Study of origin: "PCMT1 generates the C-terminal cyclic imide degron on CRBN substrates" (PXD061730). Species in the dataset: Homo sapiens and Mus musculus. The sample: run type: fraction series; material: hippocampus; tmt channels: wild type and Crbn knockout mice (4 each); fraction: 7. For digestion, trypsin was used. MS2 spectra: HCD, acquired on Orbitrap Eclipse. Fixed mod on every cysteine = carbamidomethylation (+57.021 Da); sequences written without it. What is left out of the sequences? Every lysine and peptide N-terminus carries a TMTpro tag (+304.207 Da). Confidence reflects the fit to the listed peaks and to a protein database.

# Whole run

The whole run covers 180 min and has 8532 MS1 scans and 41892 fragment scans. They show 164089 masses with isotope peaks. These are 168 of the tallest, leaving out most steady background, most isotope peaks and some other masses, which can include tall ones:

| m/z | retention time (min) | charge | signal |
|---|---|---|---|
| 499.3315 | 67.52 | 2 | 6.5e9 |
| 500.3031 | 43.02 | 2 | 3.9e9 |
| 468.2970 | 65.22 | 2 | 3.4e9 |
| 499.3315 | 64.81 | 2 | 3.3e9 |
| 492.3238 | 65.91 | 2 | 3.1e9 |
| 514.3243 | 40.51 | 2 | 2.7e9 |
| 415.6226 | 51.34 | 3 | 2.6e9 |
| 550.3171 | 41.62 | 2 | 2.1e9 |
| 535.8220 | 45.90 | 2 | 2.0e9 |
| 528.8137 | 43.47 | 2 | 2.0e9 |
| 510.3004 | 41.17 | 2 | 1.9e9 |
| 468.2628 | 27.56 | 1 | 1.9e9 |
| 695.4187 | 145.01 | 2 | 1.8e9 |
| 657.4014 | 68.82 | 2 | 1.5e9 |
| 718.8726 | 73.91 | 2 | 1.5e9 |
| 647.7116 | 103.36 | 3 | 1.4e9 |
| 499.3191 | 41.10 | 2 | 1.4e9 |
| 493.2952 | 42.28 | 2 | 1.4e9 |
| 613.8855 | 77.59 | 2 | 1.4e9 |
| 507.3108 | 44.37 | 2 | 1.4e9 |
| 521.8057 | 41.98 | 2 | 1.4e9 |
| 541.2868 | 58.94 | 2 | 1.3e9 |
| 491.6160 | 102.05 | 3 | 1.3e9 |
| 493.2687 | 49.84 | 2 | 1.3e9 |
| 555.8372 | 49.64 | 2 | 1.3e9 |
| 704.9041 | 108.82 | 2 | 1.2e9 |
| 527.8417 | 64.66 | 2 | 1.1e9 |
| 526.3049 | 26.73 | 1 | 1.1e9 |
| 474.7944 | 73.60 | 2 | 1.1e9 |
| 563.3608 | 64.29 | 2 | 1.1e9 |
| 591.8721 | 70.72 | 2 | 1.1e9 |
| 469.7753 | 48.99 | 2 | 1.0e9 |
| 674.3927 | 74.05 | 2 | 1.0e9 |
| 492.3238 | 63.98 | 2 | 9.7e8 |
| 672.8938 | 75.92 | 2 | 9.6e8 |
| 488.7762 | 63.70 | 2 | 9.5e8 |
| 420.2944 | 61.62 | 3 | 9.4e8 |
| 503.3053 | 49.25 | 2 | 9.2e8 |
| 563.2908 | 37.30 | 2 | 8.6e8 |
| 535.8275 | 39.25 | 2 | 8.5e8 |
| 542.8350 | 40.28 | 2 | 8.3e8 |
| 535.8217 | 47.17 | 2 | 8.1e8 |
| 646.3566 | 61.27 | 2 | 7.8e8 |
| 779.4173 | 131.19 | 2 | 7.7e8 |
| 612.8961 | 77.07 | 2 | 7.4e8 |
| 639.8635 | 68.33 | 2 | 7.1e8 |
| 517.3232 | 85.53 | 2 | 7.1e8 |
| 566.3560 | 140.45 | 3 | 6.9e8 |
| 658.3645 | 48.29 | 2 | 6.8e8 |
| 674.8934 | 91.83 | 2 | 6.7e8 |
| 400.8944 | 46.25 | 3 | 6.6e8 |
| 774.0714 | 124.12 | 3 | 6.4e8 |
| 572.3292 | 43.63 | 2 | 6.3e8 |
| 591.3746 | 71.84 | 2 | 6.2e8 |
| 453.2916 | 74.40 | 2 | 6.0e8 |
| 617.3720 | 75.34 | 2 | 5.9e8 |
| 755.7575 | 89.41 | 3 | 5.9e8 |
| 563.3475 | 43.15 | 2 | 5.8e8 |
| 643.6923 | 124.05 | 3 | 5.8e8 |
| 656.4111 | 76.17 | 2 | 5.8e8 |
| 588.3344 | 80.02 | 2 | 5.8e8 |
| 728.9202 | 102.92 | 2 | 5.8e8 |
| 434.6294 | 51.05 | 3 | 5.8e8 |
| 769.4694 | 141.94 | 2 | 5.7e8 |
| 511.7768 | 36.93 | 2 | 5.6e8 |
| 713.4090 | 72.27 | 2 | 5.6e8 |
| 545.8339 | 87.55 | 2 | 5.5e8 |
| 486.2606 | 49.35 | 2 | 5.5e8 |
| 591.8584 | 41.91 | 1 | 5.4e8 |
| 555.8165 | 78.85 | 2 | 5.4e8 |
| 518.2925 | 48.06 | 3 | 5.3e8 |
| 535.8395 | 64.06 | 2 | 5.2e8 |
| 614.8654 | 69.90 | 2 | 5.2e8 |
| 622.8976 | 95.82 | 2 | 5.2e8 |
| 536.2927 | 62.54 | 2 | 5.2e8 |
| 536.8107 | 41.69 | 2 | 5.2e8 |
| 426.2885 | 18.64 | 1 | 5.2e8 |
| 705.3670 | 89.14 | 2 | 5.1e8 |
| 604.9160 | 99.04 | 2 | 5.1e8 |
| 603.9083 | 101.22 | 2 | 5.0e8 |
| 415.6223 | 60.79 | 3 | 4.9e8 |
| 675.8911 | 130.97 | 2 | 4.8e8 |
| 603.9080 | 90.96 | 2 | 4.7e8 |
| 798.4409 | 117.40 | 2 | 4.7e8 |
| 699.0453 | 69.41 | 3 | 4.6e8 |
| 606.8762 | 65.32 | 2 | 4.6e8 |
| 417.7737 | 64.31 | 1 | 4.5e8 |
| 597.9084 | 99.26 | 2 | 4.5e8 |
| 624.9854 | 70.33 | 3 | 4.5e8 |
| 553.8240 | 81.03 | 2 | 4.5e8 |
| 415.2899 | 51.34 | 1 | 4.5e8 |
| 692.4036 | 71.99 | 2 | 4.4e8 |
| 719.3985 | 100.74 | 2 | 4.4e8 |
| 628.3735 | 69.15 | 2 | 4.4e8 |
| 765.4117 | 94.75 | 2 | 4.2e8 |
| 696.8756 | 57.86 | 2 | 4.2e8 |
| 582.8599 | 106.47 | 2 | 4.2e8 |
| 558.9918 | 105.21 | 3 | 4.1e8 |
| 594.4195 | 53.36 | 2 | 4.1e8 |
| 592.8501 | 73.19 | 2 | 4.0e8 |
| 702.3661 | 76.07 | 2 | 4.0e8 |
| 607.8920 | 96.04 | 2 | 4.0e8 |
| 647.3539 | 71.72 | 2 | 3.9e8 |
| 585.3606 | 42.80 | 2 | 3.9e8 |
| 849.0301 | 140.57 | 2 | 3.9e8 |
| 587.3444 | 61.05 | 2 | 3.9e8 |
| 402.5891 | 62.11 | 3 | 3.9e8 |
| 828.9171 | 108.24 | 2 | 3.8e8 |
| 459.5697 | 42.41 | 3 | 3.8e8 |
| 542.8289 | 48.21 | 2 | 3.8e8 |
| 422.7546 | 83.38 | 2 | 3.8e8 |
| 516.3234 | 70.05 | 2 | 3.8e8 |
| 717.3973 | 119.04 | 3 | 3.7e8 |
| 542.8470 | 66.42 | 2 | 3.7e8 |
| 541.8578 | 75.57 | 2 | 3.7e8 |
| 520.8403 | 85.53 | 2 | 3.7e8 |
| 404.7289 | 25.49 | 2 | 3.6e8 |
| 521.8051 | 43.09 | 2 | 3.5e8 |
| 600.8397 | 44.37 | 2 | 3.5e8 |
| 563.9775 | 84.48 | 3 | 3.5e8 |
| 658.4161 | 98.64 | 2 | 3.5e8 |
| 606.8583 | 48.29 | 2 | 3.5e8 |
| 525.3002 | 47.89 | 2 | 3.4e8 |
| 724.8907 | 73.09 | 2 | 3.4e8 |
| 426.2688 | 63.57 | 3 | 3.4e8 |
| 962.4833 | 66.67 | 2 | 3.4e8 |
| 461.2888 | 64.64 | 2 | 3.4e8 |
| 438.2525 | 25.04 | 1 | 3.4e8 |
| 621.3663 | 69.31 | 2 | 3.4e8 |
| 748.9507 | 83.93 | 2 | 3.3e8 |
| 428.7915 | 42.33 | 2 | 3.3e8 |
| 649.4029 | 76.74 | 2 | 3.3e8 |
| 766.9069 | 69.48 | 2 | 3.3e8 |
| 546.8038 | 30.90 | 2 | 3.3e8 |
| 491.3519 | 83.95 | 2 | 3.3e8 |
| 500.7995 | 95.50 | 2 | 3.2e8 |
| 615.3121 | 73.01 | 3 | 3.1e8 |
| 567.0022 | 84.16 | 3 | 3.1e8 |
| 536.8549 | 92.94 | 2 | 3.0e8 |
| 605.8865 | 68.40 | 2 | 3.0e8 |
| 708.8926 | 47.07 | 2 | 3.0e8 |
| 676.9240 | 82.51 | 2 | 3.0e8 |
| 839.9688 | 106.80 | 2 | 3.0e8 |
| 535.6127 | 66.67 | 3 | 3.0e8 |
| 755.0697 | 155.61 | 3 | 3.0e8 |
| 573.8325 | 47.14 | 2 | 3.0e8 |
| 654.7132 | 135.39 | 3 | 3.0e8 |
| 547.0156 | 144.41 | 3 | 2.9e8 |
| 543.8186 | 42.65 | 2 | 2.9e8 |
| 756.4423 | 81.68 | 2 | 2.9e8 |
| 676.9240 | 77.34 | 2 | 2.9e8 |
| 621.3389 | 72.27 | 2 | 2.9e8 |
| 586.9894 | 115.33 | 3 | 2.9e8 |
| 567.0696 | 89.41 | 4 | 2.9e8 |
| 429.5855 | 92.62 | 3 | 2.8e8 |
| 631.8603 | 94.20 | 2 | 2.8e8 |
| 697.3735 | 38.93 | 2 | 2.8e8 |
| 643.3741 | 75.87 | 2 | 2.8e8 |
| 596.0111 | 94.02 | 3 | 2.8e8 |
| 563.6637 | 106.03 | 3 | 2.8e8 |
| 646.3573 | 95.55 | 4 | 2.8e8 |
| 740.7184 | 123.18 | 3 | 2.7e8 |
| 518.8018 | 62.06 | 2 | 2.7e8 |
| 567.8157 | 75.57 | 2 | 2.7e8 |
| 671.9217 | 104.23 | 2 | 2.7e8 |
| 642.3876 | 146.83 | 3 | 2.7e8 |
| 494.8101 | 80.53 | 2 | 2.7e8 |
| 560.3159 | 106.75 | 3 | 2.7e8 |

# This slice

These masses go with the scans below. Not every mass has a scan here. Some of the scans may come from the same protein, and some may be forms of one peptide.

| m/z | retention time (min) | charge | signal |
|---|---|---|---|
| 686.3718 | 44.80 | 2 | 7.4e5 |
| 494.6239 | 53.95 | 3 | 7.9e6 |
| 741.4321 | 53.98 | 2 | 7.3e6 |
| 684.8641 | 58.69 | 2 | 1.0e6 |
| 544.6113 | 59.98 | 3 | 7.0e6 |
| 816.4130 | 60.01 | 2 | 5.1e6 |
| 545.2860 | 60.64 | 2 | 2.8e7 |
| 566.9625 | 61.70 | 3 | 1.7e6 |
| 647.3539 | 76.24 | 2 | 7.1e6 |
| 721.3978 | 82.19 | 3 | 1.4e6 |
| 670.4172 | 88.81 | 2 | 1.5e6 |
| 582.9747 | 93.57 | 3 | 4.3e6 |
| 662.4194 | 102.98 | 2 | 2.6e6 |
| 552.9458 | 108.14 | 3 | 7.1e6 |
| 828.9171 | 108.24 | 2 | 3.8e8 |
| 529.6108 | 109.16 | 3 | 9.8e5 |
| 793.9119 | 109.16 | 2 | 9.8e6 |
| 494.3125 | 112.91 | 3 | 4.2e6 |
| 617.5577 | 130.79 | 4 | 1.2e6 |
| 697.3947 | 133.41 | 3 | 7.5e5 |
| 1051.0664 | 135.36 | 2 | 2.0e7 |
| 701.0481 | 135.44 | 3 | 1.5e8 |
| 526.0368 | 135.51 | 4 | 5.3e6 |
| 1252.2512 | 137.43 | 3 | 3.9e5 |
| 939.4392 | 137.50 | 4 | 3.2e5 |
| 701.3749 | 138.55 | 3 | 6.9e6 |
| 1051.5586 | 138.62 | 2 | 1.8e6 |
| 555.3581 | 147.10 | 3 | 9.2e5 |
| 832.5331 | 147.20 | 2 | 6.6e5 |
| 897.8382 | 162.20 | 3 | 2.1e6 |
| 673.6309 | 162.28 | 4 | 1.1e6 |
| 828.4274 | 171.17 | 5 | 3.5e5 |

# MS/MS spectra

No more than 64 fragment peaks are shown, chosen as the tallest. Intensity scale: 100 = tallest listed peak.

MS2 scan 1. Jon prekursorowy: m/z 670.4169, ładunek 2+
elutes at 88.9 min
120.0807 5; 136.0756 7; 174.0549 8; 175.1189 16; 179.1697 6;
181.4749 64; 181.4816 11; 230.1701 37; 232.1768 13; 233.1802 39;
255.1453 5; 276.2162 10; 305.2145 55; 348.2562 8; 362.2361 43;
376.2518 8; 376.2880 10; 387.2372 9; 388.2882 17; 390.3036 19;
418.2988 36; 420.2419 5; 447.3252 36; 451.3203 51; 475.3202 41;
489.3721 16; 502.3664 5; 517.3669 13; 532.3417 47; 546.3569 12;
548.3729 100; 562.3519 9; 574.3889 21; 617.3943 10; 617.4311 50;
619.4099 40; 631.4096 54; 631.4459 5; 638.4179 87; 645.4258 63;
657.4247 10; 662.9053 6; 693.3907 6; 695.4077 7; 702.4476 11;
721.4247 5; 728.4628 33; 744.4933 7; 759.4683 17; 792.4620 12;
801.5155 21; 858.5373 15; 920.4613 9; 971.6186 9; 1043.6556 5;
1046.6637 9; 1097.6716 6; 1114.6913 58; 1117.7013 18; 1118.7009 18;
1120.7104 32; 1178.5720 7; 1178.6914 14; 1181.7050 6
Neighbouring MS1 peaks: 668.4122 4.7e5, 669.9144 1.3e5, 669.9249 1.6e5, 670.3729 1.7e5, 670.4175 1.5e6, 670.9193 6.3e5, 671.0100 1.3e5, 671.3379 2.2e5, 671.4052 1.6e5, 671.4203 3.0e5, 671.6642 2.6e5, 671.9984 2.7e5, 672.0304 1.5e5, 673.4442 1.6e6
Best match: GIGIM[+15.9949]PK - 0.99
Assignments: 451.32 -> y1, 548.37 -> y2, 695.41 -> y3, 362.24 -> b1, 475.32 -> b2, 532.34 -> b3, 645.43 -> b4, 792.46 -> b5, 631.41 -> y3-CH4SO, 744.49 -> y4-CH4SO, 801.52 -> y5-CH4SO, 728.46 -> b5-CH4SO, 447.33 -> a2, 617.43 -> a4, 638.42 -> prec-CH4SO++, 305.21 -> whole tag

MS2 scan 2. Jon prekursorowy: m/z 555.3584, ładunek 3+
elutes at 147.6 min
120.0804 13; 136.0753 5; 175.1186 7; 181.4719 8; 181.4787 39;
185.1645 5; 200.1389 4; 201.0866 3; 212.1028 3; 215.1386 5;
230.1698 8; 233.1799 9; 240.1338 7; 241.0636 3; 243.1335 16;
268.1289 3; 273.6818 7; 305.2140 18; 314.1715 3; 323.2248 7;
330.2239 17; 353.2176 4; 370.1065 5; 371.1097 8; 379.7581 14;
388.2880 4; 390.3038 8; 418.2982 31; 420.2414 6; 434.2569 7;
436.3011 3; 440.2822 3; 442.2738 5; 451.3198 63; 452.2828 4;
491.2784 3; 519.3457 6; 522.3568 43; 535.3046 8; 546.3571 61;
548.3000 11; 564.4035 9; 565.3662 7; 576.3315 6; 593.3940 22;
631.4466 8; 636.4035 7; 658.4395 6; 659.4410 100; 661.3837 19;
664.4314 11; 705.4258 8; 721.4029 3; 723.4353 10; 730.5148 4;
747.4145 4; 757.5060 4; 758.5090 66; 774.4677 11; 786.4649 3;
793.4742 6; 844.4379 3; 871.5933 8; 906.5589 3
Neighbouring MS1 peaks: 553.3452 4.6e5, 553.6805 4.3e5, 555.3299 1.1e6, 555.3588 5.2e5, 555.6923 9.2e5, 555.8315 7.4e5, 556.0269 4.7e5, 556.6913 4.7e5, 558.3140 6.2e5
Best match: LQLVLEAAAK - 0.99
Assignments: 451.32 -> y1, 522.36 -> y2, 593.39 -> y3, 664.43 -> y4, 793.47 -> y5, 906.56 -> y6, 418.30 -> b1, 546.36 -> b2, 659.44 -> b3, 758.51 -> b4, 871.59 -> b5, 390.30 -> a1, 631.45 -> a3, 730.51 -> a4, 201.09 -> internal-EA, 215.14 -> internal-LE-CO, 243.13 -> internal-LE, 314.17 -> internal-LEA, 305.21 -> whole tag

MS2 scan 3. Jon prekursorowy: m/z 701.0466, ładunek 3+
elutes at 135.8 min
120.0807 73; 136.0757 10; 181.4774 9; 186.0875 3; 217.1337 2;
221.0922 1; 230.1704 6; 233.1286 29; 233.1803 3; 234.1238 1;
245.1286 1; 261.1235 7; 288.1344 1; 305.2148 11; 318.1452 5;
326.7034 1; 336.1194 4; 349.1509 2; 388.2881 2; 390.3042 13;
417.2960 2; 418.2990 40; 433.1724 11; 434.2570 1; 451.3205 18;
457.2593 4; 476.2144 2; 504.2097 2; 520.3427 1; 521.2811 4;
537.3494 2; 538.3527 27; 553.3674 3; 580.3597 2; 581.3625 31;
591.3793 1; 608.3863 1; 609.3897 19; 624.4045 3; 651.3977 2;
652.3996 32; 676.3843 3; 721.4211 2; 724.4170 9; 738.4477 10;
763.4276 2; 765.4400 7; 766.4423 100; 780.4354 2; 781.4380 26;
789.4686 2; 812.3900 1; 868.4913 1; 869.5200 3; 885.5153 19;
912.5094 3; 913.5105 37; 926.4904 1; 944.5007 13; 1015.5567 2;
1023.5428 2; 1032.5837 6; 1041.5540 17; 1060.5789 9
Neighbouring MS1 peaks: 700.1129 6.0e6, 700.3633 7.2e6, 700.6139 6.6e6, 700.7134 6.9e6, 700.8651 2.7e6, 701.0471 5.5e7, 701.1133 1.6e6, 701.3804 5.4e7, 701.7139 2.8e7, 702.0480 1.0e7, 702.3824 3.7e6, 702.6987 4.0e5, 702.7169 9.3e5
Best match: IYANFFPYGDASK - 0.99
Assignments: 451.32 -> y1, 538.35 -> y2, 609.39 -> y3, 724.42 -> y4, 781.44 -> y5, 944.50 -> y6, 1041.55 -> y7, 521.28 -> y7++, 418.30 -> b1, 581.36 -> b2, 652.40 -> b3, 766.44 -> b4, 913.51 -> b5, 1060.58 -> b6, 520.34 -> y2-H2O, 591.38 -> y3-H2O, 763.43 -> y5-H2O, 926.49 -> y6-H2O, 1023.54 -> y7-H2O, 390.30 -> a1, 553.37 -> a2, 624.40 -> a3, 738.45 -> a4, 885.52 -> a5, 1032.58 -> a6, 186.09 -> internal-AN, 217.13 -> internal-FP-CO, 221.09 -> internal-YG, 233.13 -> internal-PY-CO, 245.13 -> internal-FP, 261.12 -> internal-PY, 318.15 -> internal-PYG, 336.12 -> internal-YGD, 349.15 -> internal-YAN, 433.17 -> internal-PYGD, 504.21 -> internal-PYGDA, 120.08 -> imm F, 136.08 -> imm Y, 305.21 -> whole tag

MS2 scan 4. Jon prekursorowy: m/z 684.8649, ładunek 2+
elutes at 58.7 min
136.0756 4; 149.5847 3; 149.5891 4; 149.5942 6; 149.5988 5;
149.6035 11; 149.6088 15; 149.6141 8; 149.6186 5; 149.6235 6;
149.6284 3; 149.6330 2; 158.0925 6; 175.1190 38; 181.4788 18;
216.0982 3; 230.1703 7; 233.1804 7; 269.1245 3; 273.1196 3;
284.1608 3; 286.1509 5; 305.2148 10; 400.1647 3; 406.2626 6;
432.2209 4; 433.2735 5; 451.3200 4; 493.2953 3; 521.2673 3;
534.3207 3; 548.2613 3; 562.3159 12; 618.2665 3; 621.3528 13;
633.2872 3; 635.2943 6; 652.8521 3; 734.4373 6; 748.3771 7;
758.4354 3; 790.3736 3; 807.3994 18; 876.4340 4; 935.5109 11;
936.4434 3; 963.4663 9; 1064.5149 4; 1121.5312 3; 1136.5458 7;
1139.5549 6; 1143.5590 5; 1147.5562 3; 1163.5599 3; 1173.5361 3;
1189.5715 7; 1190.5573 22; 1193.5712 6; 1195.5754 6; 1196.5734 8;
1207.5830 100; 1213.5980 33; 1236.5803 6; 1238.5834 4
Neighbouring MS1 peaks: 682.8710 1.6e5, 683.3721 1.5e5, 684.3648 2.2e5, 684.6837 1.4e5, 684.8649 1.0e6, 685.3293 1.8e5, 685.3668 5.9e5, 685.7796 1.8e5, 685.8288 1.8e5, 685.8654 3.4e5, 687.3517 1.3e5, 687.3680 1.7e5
Best match: TSQLSGGMQR - 0.99
Assignments: 175.12 -> y1, 548.26 -> y5, 635.29 -> y6, 748.38 -> y7, 876.43 -> y8, 963.47 -> y9, 406.26 -> b1, 493.30 -> b2, 621.35 -> b3, 734.44 -> b4, 935.51 -> b7, 158.09 -> y1-NH3, 286.15 -> y2-NH3, 618.27 -> y6-NH3, 305.21 -> whole tag

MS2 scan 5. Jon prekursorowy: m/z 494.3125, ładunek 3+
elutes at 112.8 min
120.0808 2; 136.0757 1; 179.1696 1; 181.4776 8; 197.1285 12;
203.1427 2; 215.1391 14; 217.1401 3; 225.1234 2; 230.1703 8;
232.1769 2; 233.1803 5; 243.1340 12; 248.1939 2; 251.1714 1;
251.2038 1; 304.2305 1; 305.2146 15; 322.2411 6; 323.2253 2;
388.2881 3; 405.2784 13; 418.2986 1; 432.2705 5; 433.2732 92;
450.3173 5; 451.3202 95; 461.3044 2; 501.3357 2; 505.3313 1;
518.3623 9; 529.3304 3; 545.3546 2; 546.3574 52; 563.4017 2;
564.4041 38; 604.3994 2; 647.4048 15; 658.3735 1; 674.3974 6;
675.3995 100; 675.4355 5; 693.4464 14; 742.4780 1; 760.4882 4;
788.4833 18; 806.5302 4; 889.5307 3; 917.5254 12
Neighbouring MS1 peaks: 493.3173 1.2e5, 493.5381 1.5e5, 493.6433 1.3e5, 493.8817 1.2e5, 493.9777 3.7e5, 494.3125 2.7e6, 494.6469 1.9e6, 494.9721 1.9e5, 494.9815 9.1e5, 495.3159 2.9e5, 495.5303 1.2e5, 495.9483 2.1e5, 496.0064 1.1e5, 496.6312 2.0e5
Best match: QLELEIK - 0.50; else QLELELK - 0.50
Assignments for the first candidate: 451.32 -> y1, 564.40 -> y2, 693.45 -> y3, 806.53 -> y4, 433.27 -> b1, 546.36 -> b2, 675.40 -> b3, 788.48 -> b4, 917.53 -> b5, 675.44 -> y3-H2O, 529.33 -> b2-NH3, 658.37 -> b3-NH3, 405.28 -> a1, 518.36 -> a2, 647.40 -> a3, 760.49 -> a4, 889.53 -> a5, 215.14 -> internal-LE-CO, 225.12 -> internal-LE-H2O, 243.13 -> internal-LE, 305.21 -> whole tag

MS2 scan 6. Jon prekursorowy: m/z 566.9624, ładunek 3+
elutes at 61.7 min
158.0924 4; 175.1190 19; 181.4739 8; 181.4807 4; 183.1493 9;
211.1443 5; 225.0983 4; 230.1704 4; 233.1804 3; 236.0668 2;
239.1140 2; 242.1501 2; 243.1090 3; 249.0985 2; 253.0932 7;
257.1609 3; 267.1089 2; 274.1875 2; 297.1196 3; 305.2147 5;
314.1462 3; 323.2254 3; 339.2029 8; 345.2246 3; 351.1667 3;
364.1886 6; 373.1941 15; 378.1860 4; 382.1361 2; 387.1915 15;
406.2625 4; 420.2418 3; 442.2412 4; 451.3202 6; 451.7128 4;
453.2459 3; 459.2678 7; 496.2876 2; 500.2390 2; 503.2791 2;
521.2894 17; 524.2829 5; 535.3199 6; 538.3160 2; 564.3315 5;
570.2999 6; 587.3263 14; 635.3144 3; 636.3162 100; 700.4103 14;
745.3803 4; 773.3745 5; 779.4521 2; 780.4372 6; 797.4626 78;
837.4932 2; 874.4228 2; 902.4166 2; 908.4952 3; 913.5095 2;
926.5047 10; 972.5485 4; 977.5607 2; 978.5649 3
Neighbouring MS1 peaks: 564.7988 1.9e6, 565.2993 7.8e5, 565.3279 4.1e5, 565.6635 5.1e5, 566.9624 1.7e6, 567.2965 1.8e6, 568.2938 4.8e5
Best match: TDDHEPLQNAVR - 0.99
Assignments: 175.12 -> y1, 274.19 -> y2, 345.22 -> y3, 459.27 -> y4, 587.33 -> y5, 700.41 -> y6, 797.46 -> y7, 926.50 -> y8, 406.26 -> b1, 521.29 -> b2, 636.32 -> b3, 773.37 -> b4, 387.19 -> b4++, 902.42 -> b5, 451.71 -> b5++, 500.24 -> b6++, 158.09 -> y1-NH3, 257.16 -> y2-NH3, 442.24 -> y4-NH3, 570.30 -> y5-NH3, 780.44 -> y7-NH3, 908.50 -> y8-H2O, 503.28 -> b2-H2O, 378.19 -> b4-H2O++, 745.38 -> a4, 874.42 -> a5, 183.15 -> internal-PL-CO, 211.14 -> internal-PL, 225.10 -> internal-DH-CO, 239.11 -> internal-HE-CO, 242.15 -> internal-LQ, 243.11 -> internal-QN, 249.10 -> internal-HE-H2O, 253.09 -> internal-DH, 267.11 -> internal-HE, 314.15 -> internal-QNA, 339.20 -> internal-PLQ, 382.14 -> internal-DHE, 453.25 -> internal-PLQN, 524.28 -> internal-PLQNA, 305.21 -> whole tag

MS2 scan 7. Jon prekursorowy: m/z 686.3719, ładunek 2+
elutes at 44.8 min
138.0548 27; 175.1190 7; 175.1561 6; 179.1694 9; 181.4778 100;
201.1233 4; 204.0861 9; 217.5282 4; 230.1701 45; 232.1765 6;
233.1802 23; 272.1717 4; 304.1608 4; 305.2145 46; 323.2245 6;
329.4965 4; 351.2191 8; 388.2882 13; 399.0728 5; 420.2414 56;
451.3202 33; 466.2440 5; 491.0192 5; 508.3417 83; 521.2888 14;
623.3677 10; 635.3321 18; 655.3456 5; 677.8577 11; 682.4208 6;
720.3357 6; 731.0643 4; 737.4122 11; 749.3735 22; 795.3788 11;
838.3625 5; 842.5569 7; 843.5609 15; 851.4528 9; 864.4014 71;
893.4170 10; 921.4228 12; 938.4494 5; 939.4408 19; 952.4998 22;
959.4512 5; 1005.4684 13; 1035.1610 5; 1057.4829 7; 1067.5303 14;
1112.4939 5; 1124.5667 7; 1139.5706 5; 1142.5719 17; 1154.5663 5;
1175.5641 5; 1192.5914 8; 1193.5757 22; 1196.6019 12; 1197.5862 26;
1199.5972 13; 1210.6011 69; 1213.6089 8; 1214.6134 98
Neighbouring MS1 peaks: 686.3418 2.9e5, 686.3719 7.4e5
Best match: DTNNDGK - 0.99
Assignments: 451.32 -> y1, 508.34 -> y2, 623.37 -> y3, 737.41 -> y4, 851.45 -> y5, 952.50 -> y6, 420.24 -> b1, 521.29 -> b2, 635.33 -> b3, 749.37 -> b4, 864.40 -> b5, 921.42 -> b6, 677.86 -> prec-NH3++, 305.21 -> whole tag

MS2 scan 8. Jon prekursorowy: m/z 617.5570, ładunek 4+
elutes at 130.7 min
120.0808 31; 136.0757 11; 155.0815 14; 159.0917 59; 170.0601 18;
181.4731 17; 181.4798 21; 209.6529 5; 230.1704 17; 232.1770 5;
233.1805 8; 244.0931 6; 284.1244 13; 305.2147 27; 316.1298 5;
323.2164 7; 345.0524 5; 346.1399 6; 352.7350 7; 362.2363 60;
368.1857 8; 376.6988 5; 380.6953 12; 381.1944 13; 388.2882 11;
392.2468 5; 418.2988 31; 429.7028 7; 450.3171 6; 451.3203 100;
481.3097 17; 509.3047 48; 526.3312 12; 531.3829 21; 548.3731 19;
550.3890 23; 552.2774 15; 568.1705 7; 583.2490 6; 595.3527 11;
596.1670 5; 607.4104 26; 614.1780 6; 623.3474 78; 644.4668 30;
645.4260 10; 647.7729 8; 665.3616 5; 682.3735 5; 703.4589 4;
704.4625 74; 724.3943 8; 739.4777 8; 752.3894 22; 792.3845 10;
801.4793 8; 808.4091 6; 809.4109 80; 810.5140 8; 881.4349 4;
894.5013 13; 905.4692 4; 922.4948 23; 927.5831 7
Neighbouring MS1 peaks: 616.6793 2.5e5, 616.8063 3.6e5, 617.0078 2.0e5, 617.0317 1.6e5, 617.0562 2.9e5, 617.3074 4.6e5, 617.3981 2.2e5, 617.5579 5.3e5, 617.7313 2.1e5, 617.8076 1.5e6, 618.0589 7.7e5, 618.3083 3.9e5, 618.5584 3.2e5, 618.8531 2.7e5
Best match: SCLTN[+0.9840]GFDVFECSPPK - 0.60
Assignments: 451.32 -> y1, 548.37 -> y2, 645.43 -> y3, 323.22 -> y3++, 392.25 -> b1, 552.28 -> b2, 665.36 -> b3, 881.43 -> b5, 120.08 -> imm F, 305.21 -> whole tag

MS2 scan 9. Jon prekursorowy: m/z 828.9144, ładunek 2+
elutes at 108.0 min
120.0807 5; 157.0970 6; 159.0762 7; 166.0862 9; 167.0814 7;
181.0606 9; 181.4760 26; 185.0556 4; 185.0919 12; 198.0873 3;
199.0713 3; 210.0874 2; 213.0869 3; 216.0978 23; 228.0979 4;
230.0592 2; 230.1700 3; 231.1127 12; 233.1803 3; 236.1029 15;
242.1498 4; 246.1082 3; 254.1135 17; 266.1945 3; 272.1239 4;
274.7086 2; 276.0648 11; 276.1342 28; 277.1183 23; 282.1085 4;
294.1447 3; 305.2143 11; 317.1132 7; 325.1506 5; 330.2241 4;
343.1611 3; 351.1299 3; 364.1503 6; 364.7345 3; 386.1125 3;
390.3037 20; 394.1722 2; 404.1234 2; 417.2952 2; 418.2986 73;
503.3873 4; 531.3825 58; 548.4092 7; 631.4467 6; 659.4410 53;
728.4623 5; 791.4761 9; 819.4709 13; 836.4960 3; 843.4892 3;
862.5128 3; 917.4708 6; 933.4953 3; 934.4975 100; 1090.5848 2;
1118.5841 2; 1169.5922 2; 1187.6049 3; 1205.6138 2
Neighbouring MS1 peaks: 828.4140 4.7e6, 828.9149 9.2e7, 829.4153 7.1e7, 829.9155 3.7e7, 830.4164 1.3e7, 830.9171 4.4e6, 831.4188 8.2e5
Best match: LLQCDPSSASQF - 0.99
Assignments: 166.09 -> y1, 294.14 -> y2, 418.30 -> b1, 531.38 -> b2, 659.44 -> b3, 819.47 -> b4, 934.50 -> b5, 1118.58 -> b7, 1205.61 -> b8, 276.13 -> y2-H2O, 277.12 -> y2-NH3, 364.15 -> y3-NH3, 917.47 -> b5-NH3, 1187.60 -> b8-H2O, 390.30 -> a1, 503.39 -> a2, 631.45 -> a3, 791.48 -> a4, 1090.58 -> a7, 157.10 -> internal-PS-CO, 159.08 -> internal-SA, 167.08 -> internal-PS-H2O, 185.09 -> internal-PS, 198.09 -> internal-SQ-H2O, 213.09 -> internal-DP, 216.10 -> internal-SQ, 228.10 -> internal-SSA-H2O, 242.15 -> internal-LQ, 246.11 -> internal-SSA, 254.11 -> internal-PSS-H2O, 272.12 -> internal-PSS, 276.06 -> internal-CD, 343.16 -> internal-PSSA, 404.12 -> internal-QCD, 120.08 -> imm F, 305.21 -> whole tag

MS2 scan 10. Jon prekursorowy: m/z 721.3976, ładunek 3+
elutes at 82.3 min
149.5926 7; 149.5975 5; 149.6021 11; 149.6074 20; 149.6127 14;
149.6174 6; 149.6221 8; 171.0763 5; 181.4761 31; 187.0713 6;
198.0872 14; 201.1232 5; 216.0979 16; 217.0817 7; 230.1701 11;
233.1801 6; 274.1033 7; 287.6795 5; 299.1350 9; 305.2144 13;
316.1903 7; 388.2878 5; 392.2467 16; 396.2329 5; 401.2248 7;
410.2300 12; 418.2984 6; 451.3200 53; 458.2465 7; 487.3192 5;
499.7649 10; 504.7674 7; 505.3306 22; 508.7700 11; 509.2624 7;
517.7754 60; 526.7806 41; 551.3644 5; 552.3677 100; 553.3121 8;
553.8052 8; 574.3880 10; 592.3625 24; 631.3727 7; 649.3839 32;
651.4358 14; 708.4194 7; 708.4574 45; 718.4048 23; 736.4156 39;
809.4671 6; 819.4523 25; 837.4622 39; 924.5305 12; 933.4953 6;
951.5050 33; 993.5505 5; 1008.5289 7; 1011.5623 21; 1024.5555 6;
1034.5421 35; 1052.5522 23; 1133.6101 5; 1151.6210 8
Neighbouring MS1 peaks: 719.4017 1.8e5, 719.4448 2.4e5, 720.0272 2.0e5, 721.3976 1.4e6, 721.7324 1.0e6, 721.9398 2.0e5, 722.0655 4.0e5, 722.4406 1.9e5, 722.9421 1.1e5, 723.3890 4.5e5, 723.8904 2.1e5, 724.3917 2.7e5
Best match: SLSGSTNTVSSEGVTK - 0.99
Assignments: 451.32 -> y1, 552.37 -> y2, 651.44 -> y3, 708.46 -> y4, 924.53 -> y6, 1011.56 -> y7, 392.25 -> b1, 505.33 -> b2, 592.36 -> b3, 649.38 -> b4, 736.42 -> b5, 837.46 -> b6, 951.51 -> b7, 1052.55 -> b8, 1151.62 -> b9, 993.55 -> y7-H2O, 487.32 -> b2-H2O, 631.37 -> b4-H2O, 718.40 -> b5-H2O, 819.45 -> b6-H2O, 933.50 -> b7-H2O, 1034.54 -> b8-H2O, 1133.61 -> b9-H2O, 708.42 -> a5, 809.47 -> a6, 1024.56 -> a8, 187.07 -> internal-EG, 198.09 -> internal-TN-H2O, 201.12 -> internal-LS, 216.10 -> internal-TN, 217.08 -> internal-SE, 274.10 -> internal-SEG, 305.21 -> whole tag

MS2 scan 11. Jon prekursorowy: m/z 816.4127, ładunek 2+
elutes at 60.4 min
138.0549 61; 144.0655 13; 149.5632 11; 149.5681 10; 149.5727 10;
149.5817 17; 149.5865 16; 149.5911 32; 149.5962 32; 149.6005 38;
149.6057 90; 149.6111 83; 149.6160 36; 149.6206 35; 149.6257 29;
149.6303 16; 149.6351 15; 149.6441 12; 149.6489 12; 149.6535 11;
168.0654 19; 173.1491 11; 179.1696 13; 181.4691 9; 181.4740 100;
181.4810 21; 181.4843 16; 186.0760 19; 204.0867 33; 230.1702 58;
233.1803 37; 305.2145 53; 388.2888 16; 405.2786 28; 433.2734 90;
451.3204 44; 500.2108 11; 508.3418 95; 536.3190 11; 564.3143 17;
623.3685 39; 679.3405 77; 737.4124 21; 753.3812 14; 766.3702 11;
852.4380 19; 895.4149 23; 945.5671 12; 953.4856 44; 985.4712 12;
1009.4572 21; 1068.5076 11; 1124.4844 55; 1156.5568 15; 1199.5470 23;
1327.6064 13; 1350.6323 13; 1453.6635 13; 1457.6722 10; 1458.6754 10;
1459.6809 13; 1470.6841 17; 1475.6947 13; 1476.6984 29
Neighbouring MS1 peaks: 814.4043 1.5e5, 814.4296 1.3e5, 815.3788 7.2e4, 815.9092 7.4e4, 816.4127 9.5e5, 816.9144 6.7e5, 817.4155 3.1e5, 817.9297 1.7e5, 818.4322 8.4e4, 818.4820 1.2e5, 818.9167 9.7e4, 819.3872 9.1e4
Compared with scan 7, the neutral mass is about 260.08 Da heavier. The peaks in common include scan 7's y1, y2, y3 and y4. Moved by the same mass: scan 7's b3 to 895.41 (b5 here), b4 to 1009.46 (b6 here), b5 to 1124.48 (b7 here).
Best match: QMDTN[+0.9840]NDGK - 0.95
Assignments: 451.32 -> y1, 508.34 -> y2, 623.37 -> y3, 737.41 -> y4, 852.44 -> y5, 953.49 -> y6, 1068.51 -> y7, 1199.55 -> y8, 433.27 -> b1, 564.31 -> b2, 679.34 -> b3, 895.41 -> b5, 1009.46 -> b6, 1124.48 -> b7, 405.28 -> a1, 536.32 -> a2, 305.21 -> whole tag

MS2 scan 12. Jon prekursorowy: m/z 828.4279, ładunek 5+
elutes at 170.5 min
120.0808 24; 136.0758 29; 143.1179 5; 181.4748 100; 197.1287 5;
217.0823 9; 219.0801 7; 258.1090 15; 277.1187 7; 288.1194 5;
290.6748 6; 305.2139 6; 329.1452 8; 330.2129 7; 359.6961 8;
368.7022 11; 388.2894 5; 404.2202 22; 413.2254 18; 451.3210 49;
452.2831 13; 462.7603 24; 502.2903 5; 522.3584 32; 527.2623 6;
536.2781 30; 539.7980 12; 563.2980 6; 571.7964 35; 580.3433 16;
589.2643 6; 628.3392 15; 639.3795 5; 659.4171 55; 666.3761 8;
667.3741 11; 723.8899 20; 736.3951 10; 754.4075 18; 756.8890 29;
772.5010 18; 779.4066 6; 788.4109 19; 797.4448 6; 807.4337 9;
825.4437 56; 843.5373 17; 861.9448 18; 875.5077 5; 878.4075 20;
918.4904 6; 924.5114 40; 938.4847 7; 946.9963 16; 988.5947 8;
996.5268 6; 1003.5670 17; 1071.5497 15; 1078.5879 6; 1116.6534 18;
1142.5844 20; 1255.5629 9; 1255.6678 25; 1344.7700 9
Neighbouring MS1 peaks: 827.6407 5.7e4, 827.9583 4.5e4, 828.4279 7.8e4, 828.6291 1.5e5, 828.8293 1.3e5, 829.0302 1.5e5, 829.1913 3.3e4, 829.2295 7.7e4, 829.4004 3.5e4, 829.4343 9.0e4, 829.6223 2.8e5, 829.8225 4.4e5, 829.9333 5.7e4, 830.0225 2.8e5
Best match: FQSSAVM[+15.9949]ALQEASEAYLVGLFEDTNLCAIHAK - 0.99
Assignments: 451.32 -> y1, 522.36 -> y2, 659.42 -> y3, 330.21 -> y3++, 772.50 -> y4, 843.54 -> y5, 1003.57 -> y6, 502.29 -> y6++, 1116.65 -> y7, 666.38 -> y9++, 723.89 -> y10++, 788.41 -> y11++, 861.94 -> y12++, 918.49 -> y13++, 947.00 -> y14++, 996.53 -> y15++, 452.28 -> b1, 580.34 -> b2, 667.37 -> b3, 754.41 -> b4, 825.44 -> b5, 924.51 -> b6, 1071.55 -> b7, 1142.58 -> b8, 1255.67 -> b9, 779.41 -> y11-H2O++, 938.48 -> y14-NH3++, 736.40 -> b4-H2O, 807.43 -> b5-H2O, 1078.59 -> b8-CH4SO, 639.38 -> a3, 797.44 -> a5, 217.08 -> internal-SE, 219.08 -> internal-M[+15.9949]A, 258.11 -> internal-QE, 277.12 -> internal-FE, 288.12 -> internal-EAS, 329.15 -> internal-QEA, 120.08 -> imm F, 136.08 -> imm Y, 305.21 -> whole tag

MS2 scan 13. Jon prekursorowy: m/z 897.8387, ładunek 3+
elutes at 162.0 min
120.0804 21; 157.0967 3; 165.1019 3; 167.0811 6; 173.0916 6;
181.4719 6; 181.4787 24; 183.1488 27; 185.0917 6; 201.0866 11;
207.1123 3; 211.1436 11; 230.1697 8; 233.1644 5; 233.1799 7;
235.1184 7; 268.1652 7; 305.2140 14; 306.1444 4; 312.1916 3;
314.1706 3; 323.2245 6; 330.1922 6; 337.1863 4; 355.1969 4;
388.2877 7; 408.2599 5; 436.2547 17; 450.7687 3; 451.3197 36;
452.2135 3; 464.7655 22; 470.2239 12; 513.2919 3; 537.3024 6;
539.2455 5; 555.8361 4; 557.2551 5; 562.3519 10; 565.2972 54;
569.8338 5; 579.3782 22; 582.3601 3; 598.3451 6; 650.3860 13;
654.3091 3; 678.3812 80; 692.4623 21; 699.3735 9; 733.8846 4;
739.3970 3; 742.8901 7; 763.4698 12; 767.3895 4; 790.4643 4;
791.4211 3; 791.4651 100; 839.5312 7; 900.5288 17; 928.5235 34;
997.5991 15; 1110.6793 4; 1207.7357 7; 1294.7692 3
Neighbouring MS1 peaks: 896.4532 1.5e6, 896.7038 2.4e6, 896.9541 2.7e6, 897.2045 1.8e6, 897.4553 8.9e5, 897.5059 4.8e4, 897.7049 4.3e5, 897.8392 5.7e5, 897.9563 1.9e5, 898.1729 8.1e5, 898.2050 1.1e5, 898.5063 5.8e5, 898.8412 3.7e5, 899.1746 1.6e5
Best match: MELLHPLGSDSPITGFLQK - 0.99
Assignments: 451.32 -> y1, 579.38 -> y2, 692.46 -> y3, 839.53 -> y4, 997.60 -> y6, 1110.68 -> y7, 1207.74 -> y8, 1294.77 -> y9, 436.25 -> b1, 565.30 -> b2, 678.38 -> b3, 791.47 -> b4, 928.52 -> b5, 464.77 -> b5++, 513.29 -> b6++, 569.83 -> b7++, 598.35 -> b8++, 699.37 -> b10++, 742.89 -> b11++, 791.42 -> b12++, 562.35 -> y2-NH3, 733.88 -> b11-H2O++, 408.26 -> a1, 537.30 -> a2, 650.39 -> a3, 763.47 -> a4, 900.53 -> a5, 157.10 -> internal-SP-CO, 167.08 -> internal-SP-H2O, 183.15 -> internal-PL-CO, 185.09 -> internal-SP, 211.14 -> internal-PL, 235.12 -> internal-HP, 268.17 -> internal-PLG, 306.14 -> internal-TGF, 312.19 -> internal-PIT, 355.20 -> internal-PLGS, 470.22 -> internal-PLGSD, 557.26 -> internal-PLGSDS, 120.08 -> imm F, 305.21 -> whole tag

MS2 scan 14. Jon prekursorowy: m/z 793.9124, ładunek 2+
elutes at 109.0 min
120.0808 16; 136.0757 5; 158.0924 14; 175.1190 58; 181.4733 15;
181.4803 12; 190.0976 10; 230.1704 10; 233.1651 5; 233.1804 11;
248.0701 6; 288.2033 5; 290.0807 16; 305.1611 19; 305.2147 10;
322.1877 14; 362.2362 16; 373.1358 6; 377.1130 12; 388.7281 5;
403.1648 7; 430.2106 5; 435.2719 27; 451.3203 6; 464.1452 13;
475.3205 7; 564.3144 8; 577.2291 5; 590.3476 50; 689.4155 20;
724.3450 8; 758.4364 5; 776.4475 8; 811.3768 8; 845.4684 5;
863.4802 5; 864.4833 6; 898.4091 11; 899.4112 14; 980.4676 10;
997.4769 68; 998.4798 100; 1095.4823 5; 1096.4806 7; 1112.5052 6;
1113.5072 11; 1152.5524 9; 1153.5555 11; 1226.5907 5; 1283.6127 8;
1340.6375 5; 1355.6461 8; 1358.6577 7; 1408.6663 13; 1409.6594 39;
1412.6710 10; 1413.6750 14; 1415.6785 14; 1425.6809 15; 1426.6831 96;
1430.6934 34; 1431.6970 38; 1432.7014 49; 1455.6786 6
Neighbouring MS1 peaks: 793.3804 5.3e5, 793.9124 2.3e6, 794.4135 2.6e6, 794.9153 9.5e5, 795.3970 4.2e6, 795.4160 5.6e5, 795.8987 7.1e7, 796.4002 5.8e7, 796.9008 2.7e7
Best match: GLDVSSCEIFR - 0.99
Assignments: 175.12 -> y1, 322.19 -> y2, 435.27 -> y3, 564.31 -> y4, 724.35 -> y5, 811.38 -> y6, 898.41 -> y7, 997.48 -> y8, 1112.51 -> y9, 362.24 -> b1, 475.32 -> b2, 590.35 -> b3, 689.42 -> b4, 776.45 -> b5, 863.48 -> b6, 1152.55 -> b8, 158.09 -> y1-NH3, 305.16 -> y2-NH3, 1095.48 -> y9-NH3, 758.44 -> b5-H2O, 845.47 -> b6-H2O, 377.11 -> internal-SCE, 403.16 -> internal-CEI, 464.15 -> internal-SSCE, 120.08 -> imm F, 305.21 -> whole tag, 1096.48 -> y9-NH3 isotope, 1153.56 -> b8 isotope

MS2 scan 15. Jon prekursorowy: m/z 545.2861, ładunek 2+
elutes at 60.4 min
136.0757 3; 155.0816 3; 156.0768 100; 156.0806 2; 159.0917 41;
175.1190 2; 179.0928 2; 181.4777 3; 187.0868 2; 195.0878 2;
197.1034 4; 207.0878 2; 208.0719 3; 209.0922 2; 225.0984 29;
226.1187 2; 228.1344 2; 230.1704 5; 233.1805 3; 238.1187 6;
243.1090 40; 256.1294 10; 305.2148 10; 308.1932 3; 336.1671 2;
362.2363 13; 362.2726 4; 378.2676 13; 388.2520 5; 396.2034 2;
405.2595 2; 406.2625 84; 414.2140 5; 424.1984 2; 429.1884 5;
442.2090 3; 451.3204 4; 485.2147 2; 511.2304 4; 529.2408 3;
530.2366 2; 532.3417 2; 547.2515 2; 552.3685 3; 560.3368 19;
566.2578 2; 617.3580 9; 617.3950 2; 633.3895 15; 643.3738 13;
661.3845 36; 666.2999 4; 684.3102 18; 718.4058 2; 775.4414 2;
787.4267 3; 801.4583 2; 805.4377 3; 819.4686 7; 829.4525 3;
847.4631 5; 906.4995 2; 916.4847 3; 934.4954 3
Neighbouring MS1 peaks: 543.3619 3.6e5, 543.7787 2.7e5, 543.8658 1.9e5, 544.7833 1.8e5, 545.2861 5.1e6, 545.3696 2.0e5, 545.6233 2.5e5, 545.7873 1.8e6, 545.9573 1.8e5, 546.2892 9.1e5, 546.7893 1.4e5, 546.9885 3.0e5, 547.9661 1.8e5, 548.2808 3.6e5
Best match: TPGTWSH - 0.95
Assignments: 156.08 -> y1, 243.11 -> y2, 429.19 -> y3, 530.24 -> y4, 684.31 -> y6, 406.26 -> b1, 560.34 -> b3, 661.38 -> b4, 847.46 -> b5, 934.50 -> b6, 225.10 -> y2-H2O, 666.30 -> y6-H2O, 643.37 -> b4-H2O, 829.45 -> b5-H2O, 916.48 -> b6-H2O, 378.27 -> a1, 532.34 -> a3, 633.39 -> a4, 819.47 -> a5, 906.50 -> a6, 155.08 -> internal-PG, 238.12 -> internal-PGT-H2O, 256.13 -> internal-PGT, 442.21 -> internal-PGTW, 529.24 -> internal-PGTWS, 159.09 -> imm W, 305.21 -> whole tag

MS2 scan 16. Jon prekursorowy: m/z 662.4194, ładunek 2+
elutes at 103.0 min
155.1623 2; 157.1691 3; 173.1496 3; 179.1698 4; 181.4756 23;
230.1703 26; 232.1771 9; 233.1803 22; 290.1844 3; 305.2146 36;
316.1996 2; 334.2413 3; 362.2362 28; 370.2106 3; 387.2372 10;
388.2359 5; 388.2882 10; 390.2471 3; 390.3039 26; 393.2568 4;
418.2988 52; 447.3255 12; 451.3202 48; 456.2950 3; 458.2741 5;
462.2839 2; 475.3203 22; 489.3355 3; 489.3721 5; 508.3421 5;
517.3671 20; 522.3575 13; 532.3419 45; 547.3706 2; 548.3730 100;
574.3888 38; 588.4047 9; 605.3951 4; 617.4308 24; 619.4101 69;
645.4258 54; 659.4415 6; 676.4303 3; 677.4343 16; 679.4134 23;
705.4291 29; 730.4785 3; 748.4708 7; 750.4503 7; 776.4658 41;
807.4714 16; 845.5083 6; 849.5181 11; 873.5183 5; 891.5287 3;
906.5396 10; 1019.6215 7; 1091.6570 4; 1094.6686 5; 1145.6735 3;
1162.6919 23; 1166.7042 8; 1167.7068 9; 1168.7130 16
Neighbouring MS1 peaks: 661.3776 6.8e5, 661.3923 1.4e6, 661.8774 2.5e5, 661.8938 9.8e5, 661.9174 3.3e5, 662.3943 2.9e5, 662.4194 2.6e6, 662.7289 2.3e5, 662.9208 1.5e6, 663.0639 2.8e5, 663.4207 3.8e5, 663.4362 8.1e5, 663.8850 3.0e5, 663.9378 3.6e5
Against scan 1, this peptide measures about 16.00 Da lighter. Shared peaks include that scan's b1, b2, b3, b4, y1 and y2. Moved by the same mass: that scan's b5 to 776.47, y3 to 679.41.
Best match: GIGIMPK - 0.90
Assignments: 451.32 -> y1, 548.37 -> y2, 679.41 -> y3, 849.52 -> y5, 362.24 -> b1, 475.32 -> b2, 532.34 -> b3, 645.43 -> b4, 776.47 -> b5, 873.52 -> b6, 388.24 -> y4-NH3++, 334.24 -> a1, 447.33 -> a2, 617.43 -> a4, 748.47 -> a5, 305.21 -> whole tag
Looks chimeric with: LVGMPAK/2 at m/z 662.42, with 517.37 -> b2, 522.36 -> y2, 574.39 -> b3, 619.41 -> y3, 705.43 -> b4, 750.45 -> y4, 807.47 -> y5, 906.54 -> y6

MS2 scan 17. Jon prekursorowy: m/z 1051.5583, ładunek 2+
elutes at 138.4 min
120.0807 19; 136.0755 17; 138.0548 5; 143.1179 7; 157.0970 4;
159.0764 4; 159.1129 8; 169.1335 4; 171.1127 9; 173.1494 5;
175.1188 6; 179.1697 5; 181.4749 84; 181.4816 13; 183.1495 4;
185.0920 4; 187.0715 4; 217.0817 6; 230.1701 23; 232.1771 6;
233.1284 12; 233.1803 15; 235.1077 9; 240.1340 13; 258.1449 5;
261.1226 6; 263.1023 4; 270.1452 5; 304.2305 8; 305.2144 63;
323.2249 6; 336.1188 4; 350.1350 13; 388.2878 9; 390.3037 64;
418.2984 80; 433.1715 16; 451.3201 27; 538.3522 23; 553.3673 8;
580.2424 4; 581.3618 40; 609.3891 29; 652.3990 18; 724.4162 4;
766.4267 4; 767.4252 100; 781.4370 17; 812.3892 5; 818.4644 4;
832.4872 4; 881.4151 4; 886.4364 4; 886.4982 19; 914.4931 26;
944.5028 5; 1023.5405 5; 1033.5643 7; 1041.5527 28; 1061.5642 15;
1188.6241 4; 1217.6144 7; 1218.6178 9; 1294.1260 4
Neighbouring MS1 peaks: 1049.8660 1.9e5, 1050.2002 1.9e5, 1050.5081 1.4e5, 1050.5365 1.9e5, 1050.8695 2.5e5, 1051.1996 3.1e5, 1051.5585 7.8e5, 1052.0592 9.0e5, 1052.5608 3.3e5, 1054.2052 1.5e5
Compared with scan 3, the neutral mass is about 0.98 Da heavier. Shared peaks include that scan's b3, y1, y2, y3, y4, y5, y6 and y7. Shifted by that mass: scan 3's b4 to 767.43, b5 to 914.49, b6 to 1061.56.
Best match: IYAN[+0.9840]FFPYGDASK - 0.99
Assignments: 451.32 -> y1, 538.35 -> y2, 609.39 -> y3, 724.42 -> y4, 781.44 -> y5, 944.50 -> y6, 1041.55 -> y7, 1188.62 -> y8, 418.30 -> b1, 581.36 -> b2, 652.40 -> b3, 767.43 -> b4, 914.49 -> b5, 1061.56 -> b6, 1023.54 -> y7-H2O, 390.30 -> a1, 553.37 -> a2, 886.50 -> a5, 1033.56 -> a6, 159.08 -> internal-AS, 187.07 -> internal-AN[+0.9840], 233.13 -> internal-PY-CO, 235.11 -> internal-YA, 261.12 -> internal-PY, 263.10 -> internal-N[+0.9840]F, 336.12 -> internal-YGD, 350.14 -> internal-YAN[+0.9840], 433.17 -> internal-PYGD, 120.08 -> imm F, 136.08 -> imm Y, 305.21 -> whole tag

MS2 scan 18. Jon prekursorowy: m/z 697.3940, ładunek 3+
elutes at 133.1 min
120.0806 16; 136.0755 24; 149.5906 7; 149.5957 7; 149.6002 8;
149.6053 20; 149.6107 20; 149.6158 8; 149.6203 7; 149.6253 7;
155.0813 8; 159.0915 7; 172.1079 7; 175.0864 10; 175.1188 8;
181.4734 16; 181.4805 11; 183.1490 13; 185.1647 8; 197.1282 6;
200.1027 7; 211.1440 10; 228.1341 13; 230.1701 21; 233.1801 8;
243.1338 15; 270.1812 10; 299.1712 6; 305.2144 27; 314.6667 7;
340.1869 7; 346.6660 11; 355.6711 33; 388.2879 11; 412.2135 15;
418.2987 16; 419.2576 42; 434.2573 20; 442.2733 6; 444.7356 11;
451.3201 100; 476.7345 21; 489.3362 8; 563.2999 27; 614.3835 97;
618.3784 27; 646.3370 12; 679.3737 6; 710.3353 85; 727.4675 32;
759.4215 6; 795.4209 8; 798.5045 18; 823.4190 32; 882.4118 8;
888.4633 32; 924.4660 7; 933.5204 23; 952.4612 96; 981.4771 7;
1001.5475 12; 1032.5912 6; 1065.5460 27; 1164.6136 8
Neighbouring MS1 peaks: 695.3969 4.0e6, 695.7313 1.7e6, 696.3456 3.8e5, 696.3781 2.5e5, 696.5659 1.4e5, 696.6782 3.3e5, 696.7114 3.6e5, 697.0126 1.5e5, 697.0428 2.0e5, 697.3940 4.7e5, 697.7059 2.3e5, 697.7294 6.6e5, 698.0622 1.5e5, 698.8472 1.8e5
Best match: EEM[+15.9949]LEIVQAIYK - 0.99
Assignments: 451.32 -> y1, 614.38 -> y2, 727.47 -> y3, 798.50 -> y4, 434.26 -> b1, 563.30 -> b2, 710.34 -> b3, 823.42 -> b4, 952.46 -> b5, 1065.55 -> b6, 1164.61 -> b7, 646.34 -> b3-CH4SO, 759.42 -> b4-CH4SO, 888.46 -> b5-CH4SO, 1001.55 -> b6-CH4SO, 795.42 -> a4, 924.47 -> a5, 172.11 -> internal-QA-CO, 200.10 -> internal-QA, 228.13 -> internal-VQ, 243.13 -> internal-LE, 299.17 -> internal-VQA, 136.08 -> imm Y, 305.21 -> whole tag

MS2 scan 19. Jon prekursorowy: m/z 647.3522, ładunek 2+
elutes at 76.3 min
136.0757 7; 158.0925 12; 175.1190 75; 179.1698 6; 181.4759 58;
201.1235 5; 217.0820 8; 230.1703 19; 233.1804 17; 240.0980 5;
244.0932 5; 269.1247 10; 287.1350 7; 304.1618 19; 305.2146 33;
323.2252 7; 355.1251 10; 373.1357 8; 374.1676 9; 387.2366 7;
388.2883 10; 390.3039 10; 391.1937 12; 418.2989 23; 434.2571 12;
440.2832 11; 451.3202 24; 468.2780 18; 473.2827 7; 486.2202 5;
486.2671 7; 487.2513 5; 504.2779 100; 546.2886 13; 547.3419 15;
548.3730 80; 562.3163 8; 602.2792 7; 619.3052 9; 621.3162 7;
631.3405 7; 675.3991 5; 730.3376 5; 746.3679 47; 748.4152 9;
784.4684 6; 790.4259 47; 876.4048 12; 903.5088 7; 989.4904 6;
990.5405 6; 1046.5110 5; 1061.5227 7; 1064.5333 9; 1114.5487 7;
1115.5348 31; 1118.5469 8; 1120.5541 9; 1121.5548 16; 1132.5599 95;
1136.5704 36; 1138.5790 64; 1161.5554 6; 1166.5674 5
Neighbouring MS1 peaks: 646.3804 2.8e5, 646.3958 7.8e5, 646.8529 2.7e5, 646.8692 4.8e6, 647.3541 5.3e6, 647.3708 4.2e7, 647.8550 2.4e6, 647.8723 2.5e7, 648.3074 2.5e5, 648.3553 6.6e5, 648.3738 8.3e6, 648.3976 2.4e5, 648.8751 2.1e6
Best match: LEQDLSER - 0.99
Assignments: 175.12 -> y1, 304.16 -> y2, 391.19 -> y3, 504.28 -> y4, 619.31 -> y5, 876.40 -> y7, 418.30 -> b1, 547.34 -> b2, 675.40 -> b3, 790.43 -> b4, 903.51 -> b5, 990.54 -> b6, 158.09 -> y1-NH3, 287.14 -> y2-NH3, 374.17 -> y3-NH3, 486.27 -> y4-H2O, 487.25 -> y4-NH3, 602.28 -> y5-NH3, 730.34 -> y6-NH3, 390.30 -> a1, 355.13 -> internal-EQD-H2O, 373.14 -> internal-EQD, 486.22 -> internal-EQDL, 305.21 -> whole tag

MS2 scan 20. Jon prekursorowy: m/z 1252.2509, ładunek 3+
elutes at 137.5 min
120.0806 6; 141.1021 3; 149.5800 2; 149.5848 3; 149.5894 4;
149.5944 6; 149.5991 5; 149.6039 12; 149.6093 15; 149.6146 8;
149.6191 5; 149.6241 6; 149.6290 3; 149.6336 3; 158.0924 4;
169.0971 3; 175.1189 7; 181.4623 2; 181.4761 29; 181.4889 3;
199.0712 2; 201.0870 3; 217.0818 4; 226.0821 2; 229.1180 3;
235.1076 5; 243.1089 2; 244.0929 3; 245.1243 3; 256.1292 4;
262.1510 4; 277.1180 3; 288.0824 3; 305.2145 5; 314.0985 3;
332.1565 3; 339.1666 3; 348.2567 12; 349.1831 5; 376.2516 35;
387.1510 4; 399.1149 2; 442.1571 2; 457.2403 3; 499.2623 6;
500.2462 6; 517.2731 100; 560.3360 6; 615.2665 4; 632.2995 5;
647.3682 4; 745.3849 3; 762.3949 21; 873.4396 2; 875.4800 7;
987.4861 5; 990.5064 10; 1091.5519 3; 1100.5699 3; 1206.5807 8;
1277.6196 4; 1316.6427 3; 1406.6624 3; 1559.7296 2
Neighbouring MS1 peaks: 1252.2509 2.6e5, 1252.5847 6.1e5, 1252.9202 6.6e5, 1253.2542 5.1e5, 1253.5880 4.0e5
Best match: APSSDLDTDAEGDDFELLDQSELNQLDPASSR - 0.99
Assignments: 175.12 -> y1, 262.15 -> y2, 349.18 -> y3, 517.27 -> y5, 632.30 -> y6, 745.38 -> y7, 873.44 -> y8, 987.49 -> y9, 1100.57 -> y10, 1316.64 -> y12, 1559.73 -> y14, 376.25 -> b1, 560.34 -> b3, 647.37 -> b4, 762.39 -> b5, 875.48 -> b6, 990.51 -> b7, 1091.55 -> b8, 1206.58 -> b9, 1277.62 -> b10, 1406.66 -> b11, 158.09 -> y1-NH3, 245.12 -> y2-NH3, 332.16 -> y3-NH3, 499.26 -> y5-H2O, 500.25 -> y5-NH3, 348.26 -> a1, 141.10 -> internal-PA-CO, 169.10 -> internal-PA, 199.07 -> internal-DT-H2O, 201.09 -> internal-AE, 217.08 -> internal-DT, 229.12 -> internal-DL, 243.11 -> internal-NQ, 244.09 -> internal-DQ, 256.13 -> internal-PAS, 277.12 -> internal-FE, 288.08 -> internal-GDD, 387.15 -> internal-PSSD, 615.27 -> internal-PSSDLD, 120.08 -> imm F, 305.21 -> whole tag

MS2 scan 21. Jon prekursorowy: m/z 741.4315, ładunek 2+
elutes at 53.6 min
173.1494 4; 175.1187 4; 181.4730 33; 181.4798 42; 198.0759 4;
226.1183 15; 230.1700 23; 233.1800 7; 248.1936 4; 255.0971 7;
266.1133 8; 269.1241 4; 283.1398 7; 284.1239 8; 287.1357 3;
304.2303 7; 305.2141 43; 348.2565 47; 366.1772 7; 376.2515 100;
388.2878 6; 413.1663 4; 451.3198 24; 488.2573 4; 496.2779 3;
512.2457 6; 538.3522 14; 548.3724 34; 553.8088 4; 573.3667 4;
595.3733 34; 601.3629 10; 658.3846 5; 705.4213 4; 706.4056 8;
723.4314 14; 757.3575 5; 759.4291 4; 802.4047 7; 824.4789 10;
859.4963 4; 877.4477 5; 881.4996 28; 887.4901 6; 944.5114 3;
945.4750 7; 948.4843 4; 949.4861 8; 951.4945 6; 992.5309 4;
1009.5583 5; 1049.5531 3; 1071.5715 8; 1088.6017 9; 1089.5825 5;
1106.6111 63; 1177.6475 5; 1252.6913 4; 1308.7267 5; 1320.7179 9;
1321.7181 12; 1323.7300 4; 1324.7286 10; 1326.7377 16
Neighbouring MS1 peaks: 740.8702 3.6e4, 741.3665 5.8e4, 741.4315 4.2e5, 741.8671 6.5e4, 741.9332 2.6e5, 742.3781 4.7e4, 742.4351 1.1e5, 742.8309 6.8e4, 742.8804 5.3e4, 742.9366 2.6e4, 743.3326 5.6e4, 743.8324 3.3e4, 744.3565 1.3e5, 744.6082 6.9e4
Best match: APQGTQGSK - 0.99
Assignments: 451.32 -> y1, 538.35 -> y2, 595.37 -> y3, 723.43 -> y4, 824.48 -> y5, 881.50 -> y6, 1009.56 -> y7, 1106.61 -> y8, 553.81 -> y8++, 376.25 -> b1, 601.36 -> b3, 658.38 -> b4, 759.43 -> b5, 887.49 -> b6, 944.51 -> b7, 705.42 -> y4-H2O, 706.41 -> y4-NH3, 992.53 -> y7-NH3, 496.28 -> y7-H2O++, 1088.60 -> y8-H2O, 1089.58 -> y8-NH3, 348.26 -> a1, 573.37 -> a3, 859.50 -> a6, 226.12 -> internal-PQ, 269.12 -> internal-QGT-H2O, 283.14 -> internal-PQG, 287.14 -> internal-QGT, 512.25 -> internal-PQGTQ, 305.21 -> whole tag

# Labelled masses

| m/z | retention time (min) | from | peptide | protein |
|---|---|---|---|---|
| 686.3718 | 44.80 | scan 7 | DTNNDGK | Hpca (or a close relative) |
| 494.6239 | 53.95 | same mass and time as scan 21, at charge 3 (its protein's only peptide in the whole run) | APQGTQGSK | Uncharacterized protein C1orf198 homolog (Q8C3W1) (rests on one peptide) |
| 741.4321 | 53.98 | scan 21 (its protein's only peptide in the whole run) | APQGTQGSK | Uncharacterized protein C1orf198 homolog (Q8C3W1) (rests on one peptide) |
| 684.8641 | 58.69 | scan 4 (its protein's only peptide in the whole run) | TSQLSGGMQR | Abca1 (rests on one peptide) |
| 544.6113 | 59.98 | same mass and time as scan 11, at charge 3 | QMDTN[+0.9840]NDGK | Hpca (or a close relative) |
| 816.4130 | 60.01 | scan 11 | QMDTN[+0.9840]NDGK | Hpca (or a close relative) |
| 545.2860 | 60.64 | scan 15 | TPGTWSH | Got1 |
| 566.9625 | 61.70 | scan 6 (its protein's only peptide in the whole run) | TDDHEPLQNAVR | Cntnap5a (rests on one peptide) |
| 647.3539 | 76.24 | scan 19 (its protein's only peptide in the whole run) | LEQDLSER | Lrsam1 (rests on one peptide) |
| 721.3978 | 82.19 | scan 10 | SLSGSTNTVSSEGVTK | Stxbp5l |
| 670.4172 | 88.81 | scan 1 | GIGIM[+15.9949]PK | Coro2a |
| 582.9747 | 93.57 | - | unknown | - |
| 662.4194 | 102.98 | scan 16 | GIGIMPK | Coro2a |
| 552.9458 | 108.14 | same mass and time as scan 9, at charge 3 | LLQCDPSSASQF | Hpca (or a close relative) |
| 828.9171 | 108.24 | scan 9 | LLQCDPSSASQF | Hpca (or a close relative) |
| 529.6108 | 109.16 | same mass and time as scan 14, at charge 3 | GLDVSSCEIFR | Coro2a |
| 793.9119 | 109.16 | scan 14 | GLDVSSCEIFR | Coro2a |
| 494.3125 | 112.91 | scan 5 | QLELEIK (I or L uncertain) | Coro2a (or a close relative) |
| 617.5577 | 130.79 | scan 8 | SCLTN[+0.9840]GFDVFECSPPK (uncertain) | Coro2a, if the peptide is right |
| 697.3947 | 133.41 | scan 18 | EEM[+15.9949]LEIVQAIYK | Hpca |
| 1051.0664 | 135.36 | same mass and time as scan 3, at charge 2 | IYANFFPYGDASK | Hpca (or a close relative) |
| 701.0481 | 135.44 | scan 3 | IYANFFPYGDASK | Hpca (or a close relative) |
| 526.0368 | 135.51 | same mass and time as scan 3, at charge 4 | IYANFFPYGDASK | Hpca (or a close relative) |
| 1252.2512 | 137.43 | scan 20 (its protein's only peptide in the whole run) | APSSDLDTDAEGDDFELLDQSELNQLDPASSR | Retreg3 (rests on one peptide) |
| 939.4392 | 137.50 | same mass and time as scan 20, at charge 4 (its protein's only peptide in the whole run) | APSSDLDTDAEGDDFELLDQSELNQLDPASSR | Retreg3 (rests on one peptide) |
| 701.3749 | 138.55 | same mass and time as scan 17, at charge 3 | IYAN[+0.9840]FFPYGDASK | Hpca (or a close relative) |
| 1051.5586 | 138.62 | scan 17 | IYAN[+0.9840]FFPYGDASK | Hpca (or a close relative) |
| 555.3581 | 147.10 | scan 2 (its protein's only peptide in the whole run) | LQLVLEAAAK | Rsrc1 (rests on one peptide) |
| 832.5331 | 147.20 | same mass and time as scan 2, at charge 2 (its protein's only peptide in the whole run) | LQLVLEAAAK | Rsrc1 (rests on one peptide) |
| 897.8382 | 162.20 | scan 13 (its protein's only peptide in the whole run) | MELLHPLGSDSPITGFLQK | Mcee (rests on one peptide) |
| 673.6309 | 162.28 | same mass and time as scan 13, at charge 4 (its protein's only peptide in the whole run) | MELLHPLGSDSPITGFLQK | Mcee (rests on one peptide) |
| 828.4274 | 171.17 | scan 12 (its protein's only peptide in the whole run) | FQSSAVM[+15.9949]ALQEASEAYLVGLFEDTNLCAIHAK | H3c2 (rests on one peptide) |

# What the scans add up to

- Scans 1, 5, 14 and 16: 3 peptides of Coronin-2A (Coro2a, Q8C0P5). These scans cover residues 321-327, 329-339 and 509-515 of its 524 residues. 1 of the peptides could also come from a close relative. Scan 8 may belong here too.
- Scans 3, 7, 9, 11, 17 and 18: 5 peptides of Neuron-specific calcium-binding protein hippocalcin (Hpca, P84075). These scans cover residues 51-63, 119-130, 155-163 and 182-193 of its 193 residues. 4 of the peptides could also come from a close relative.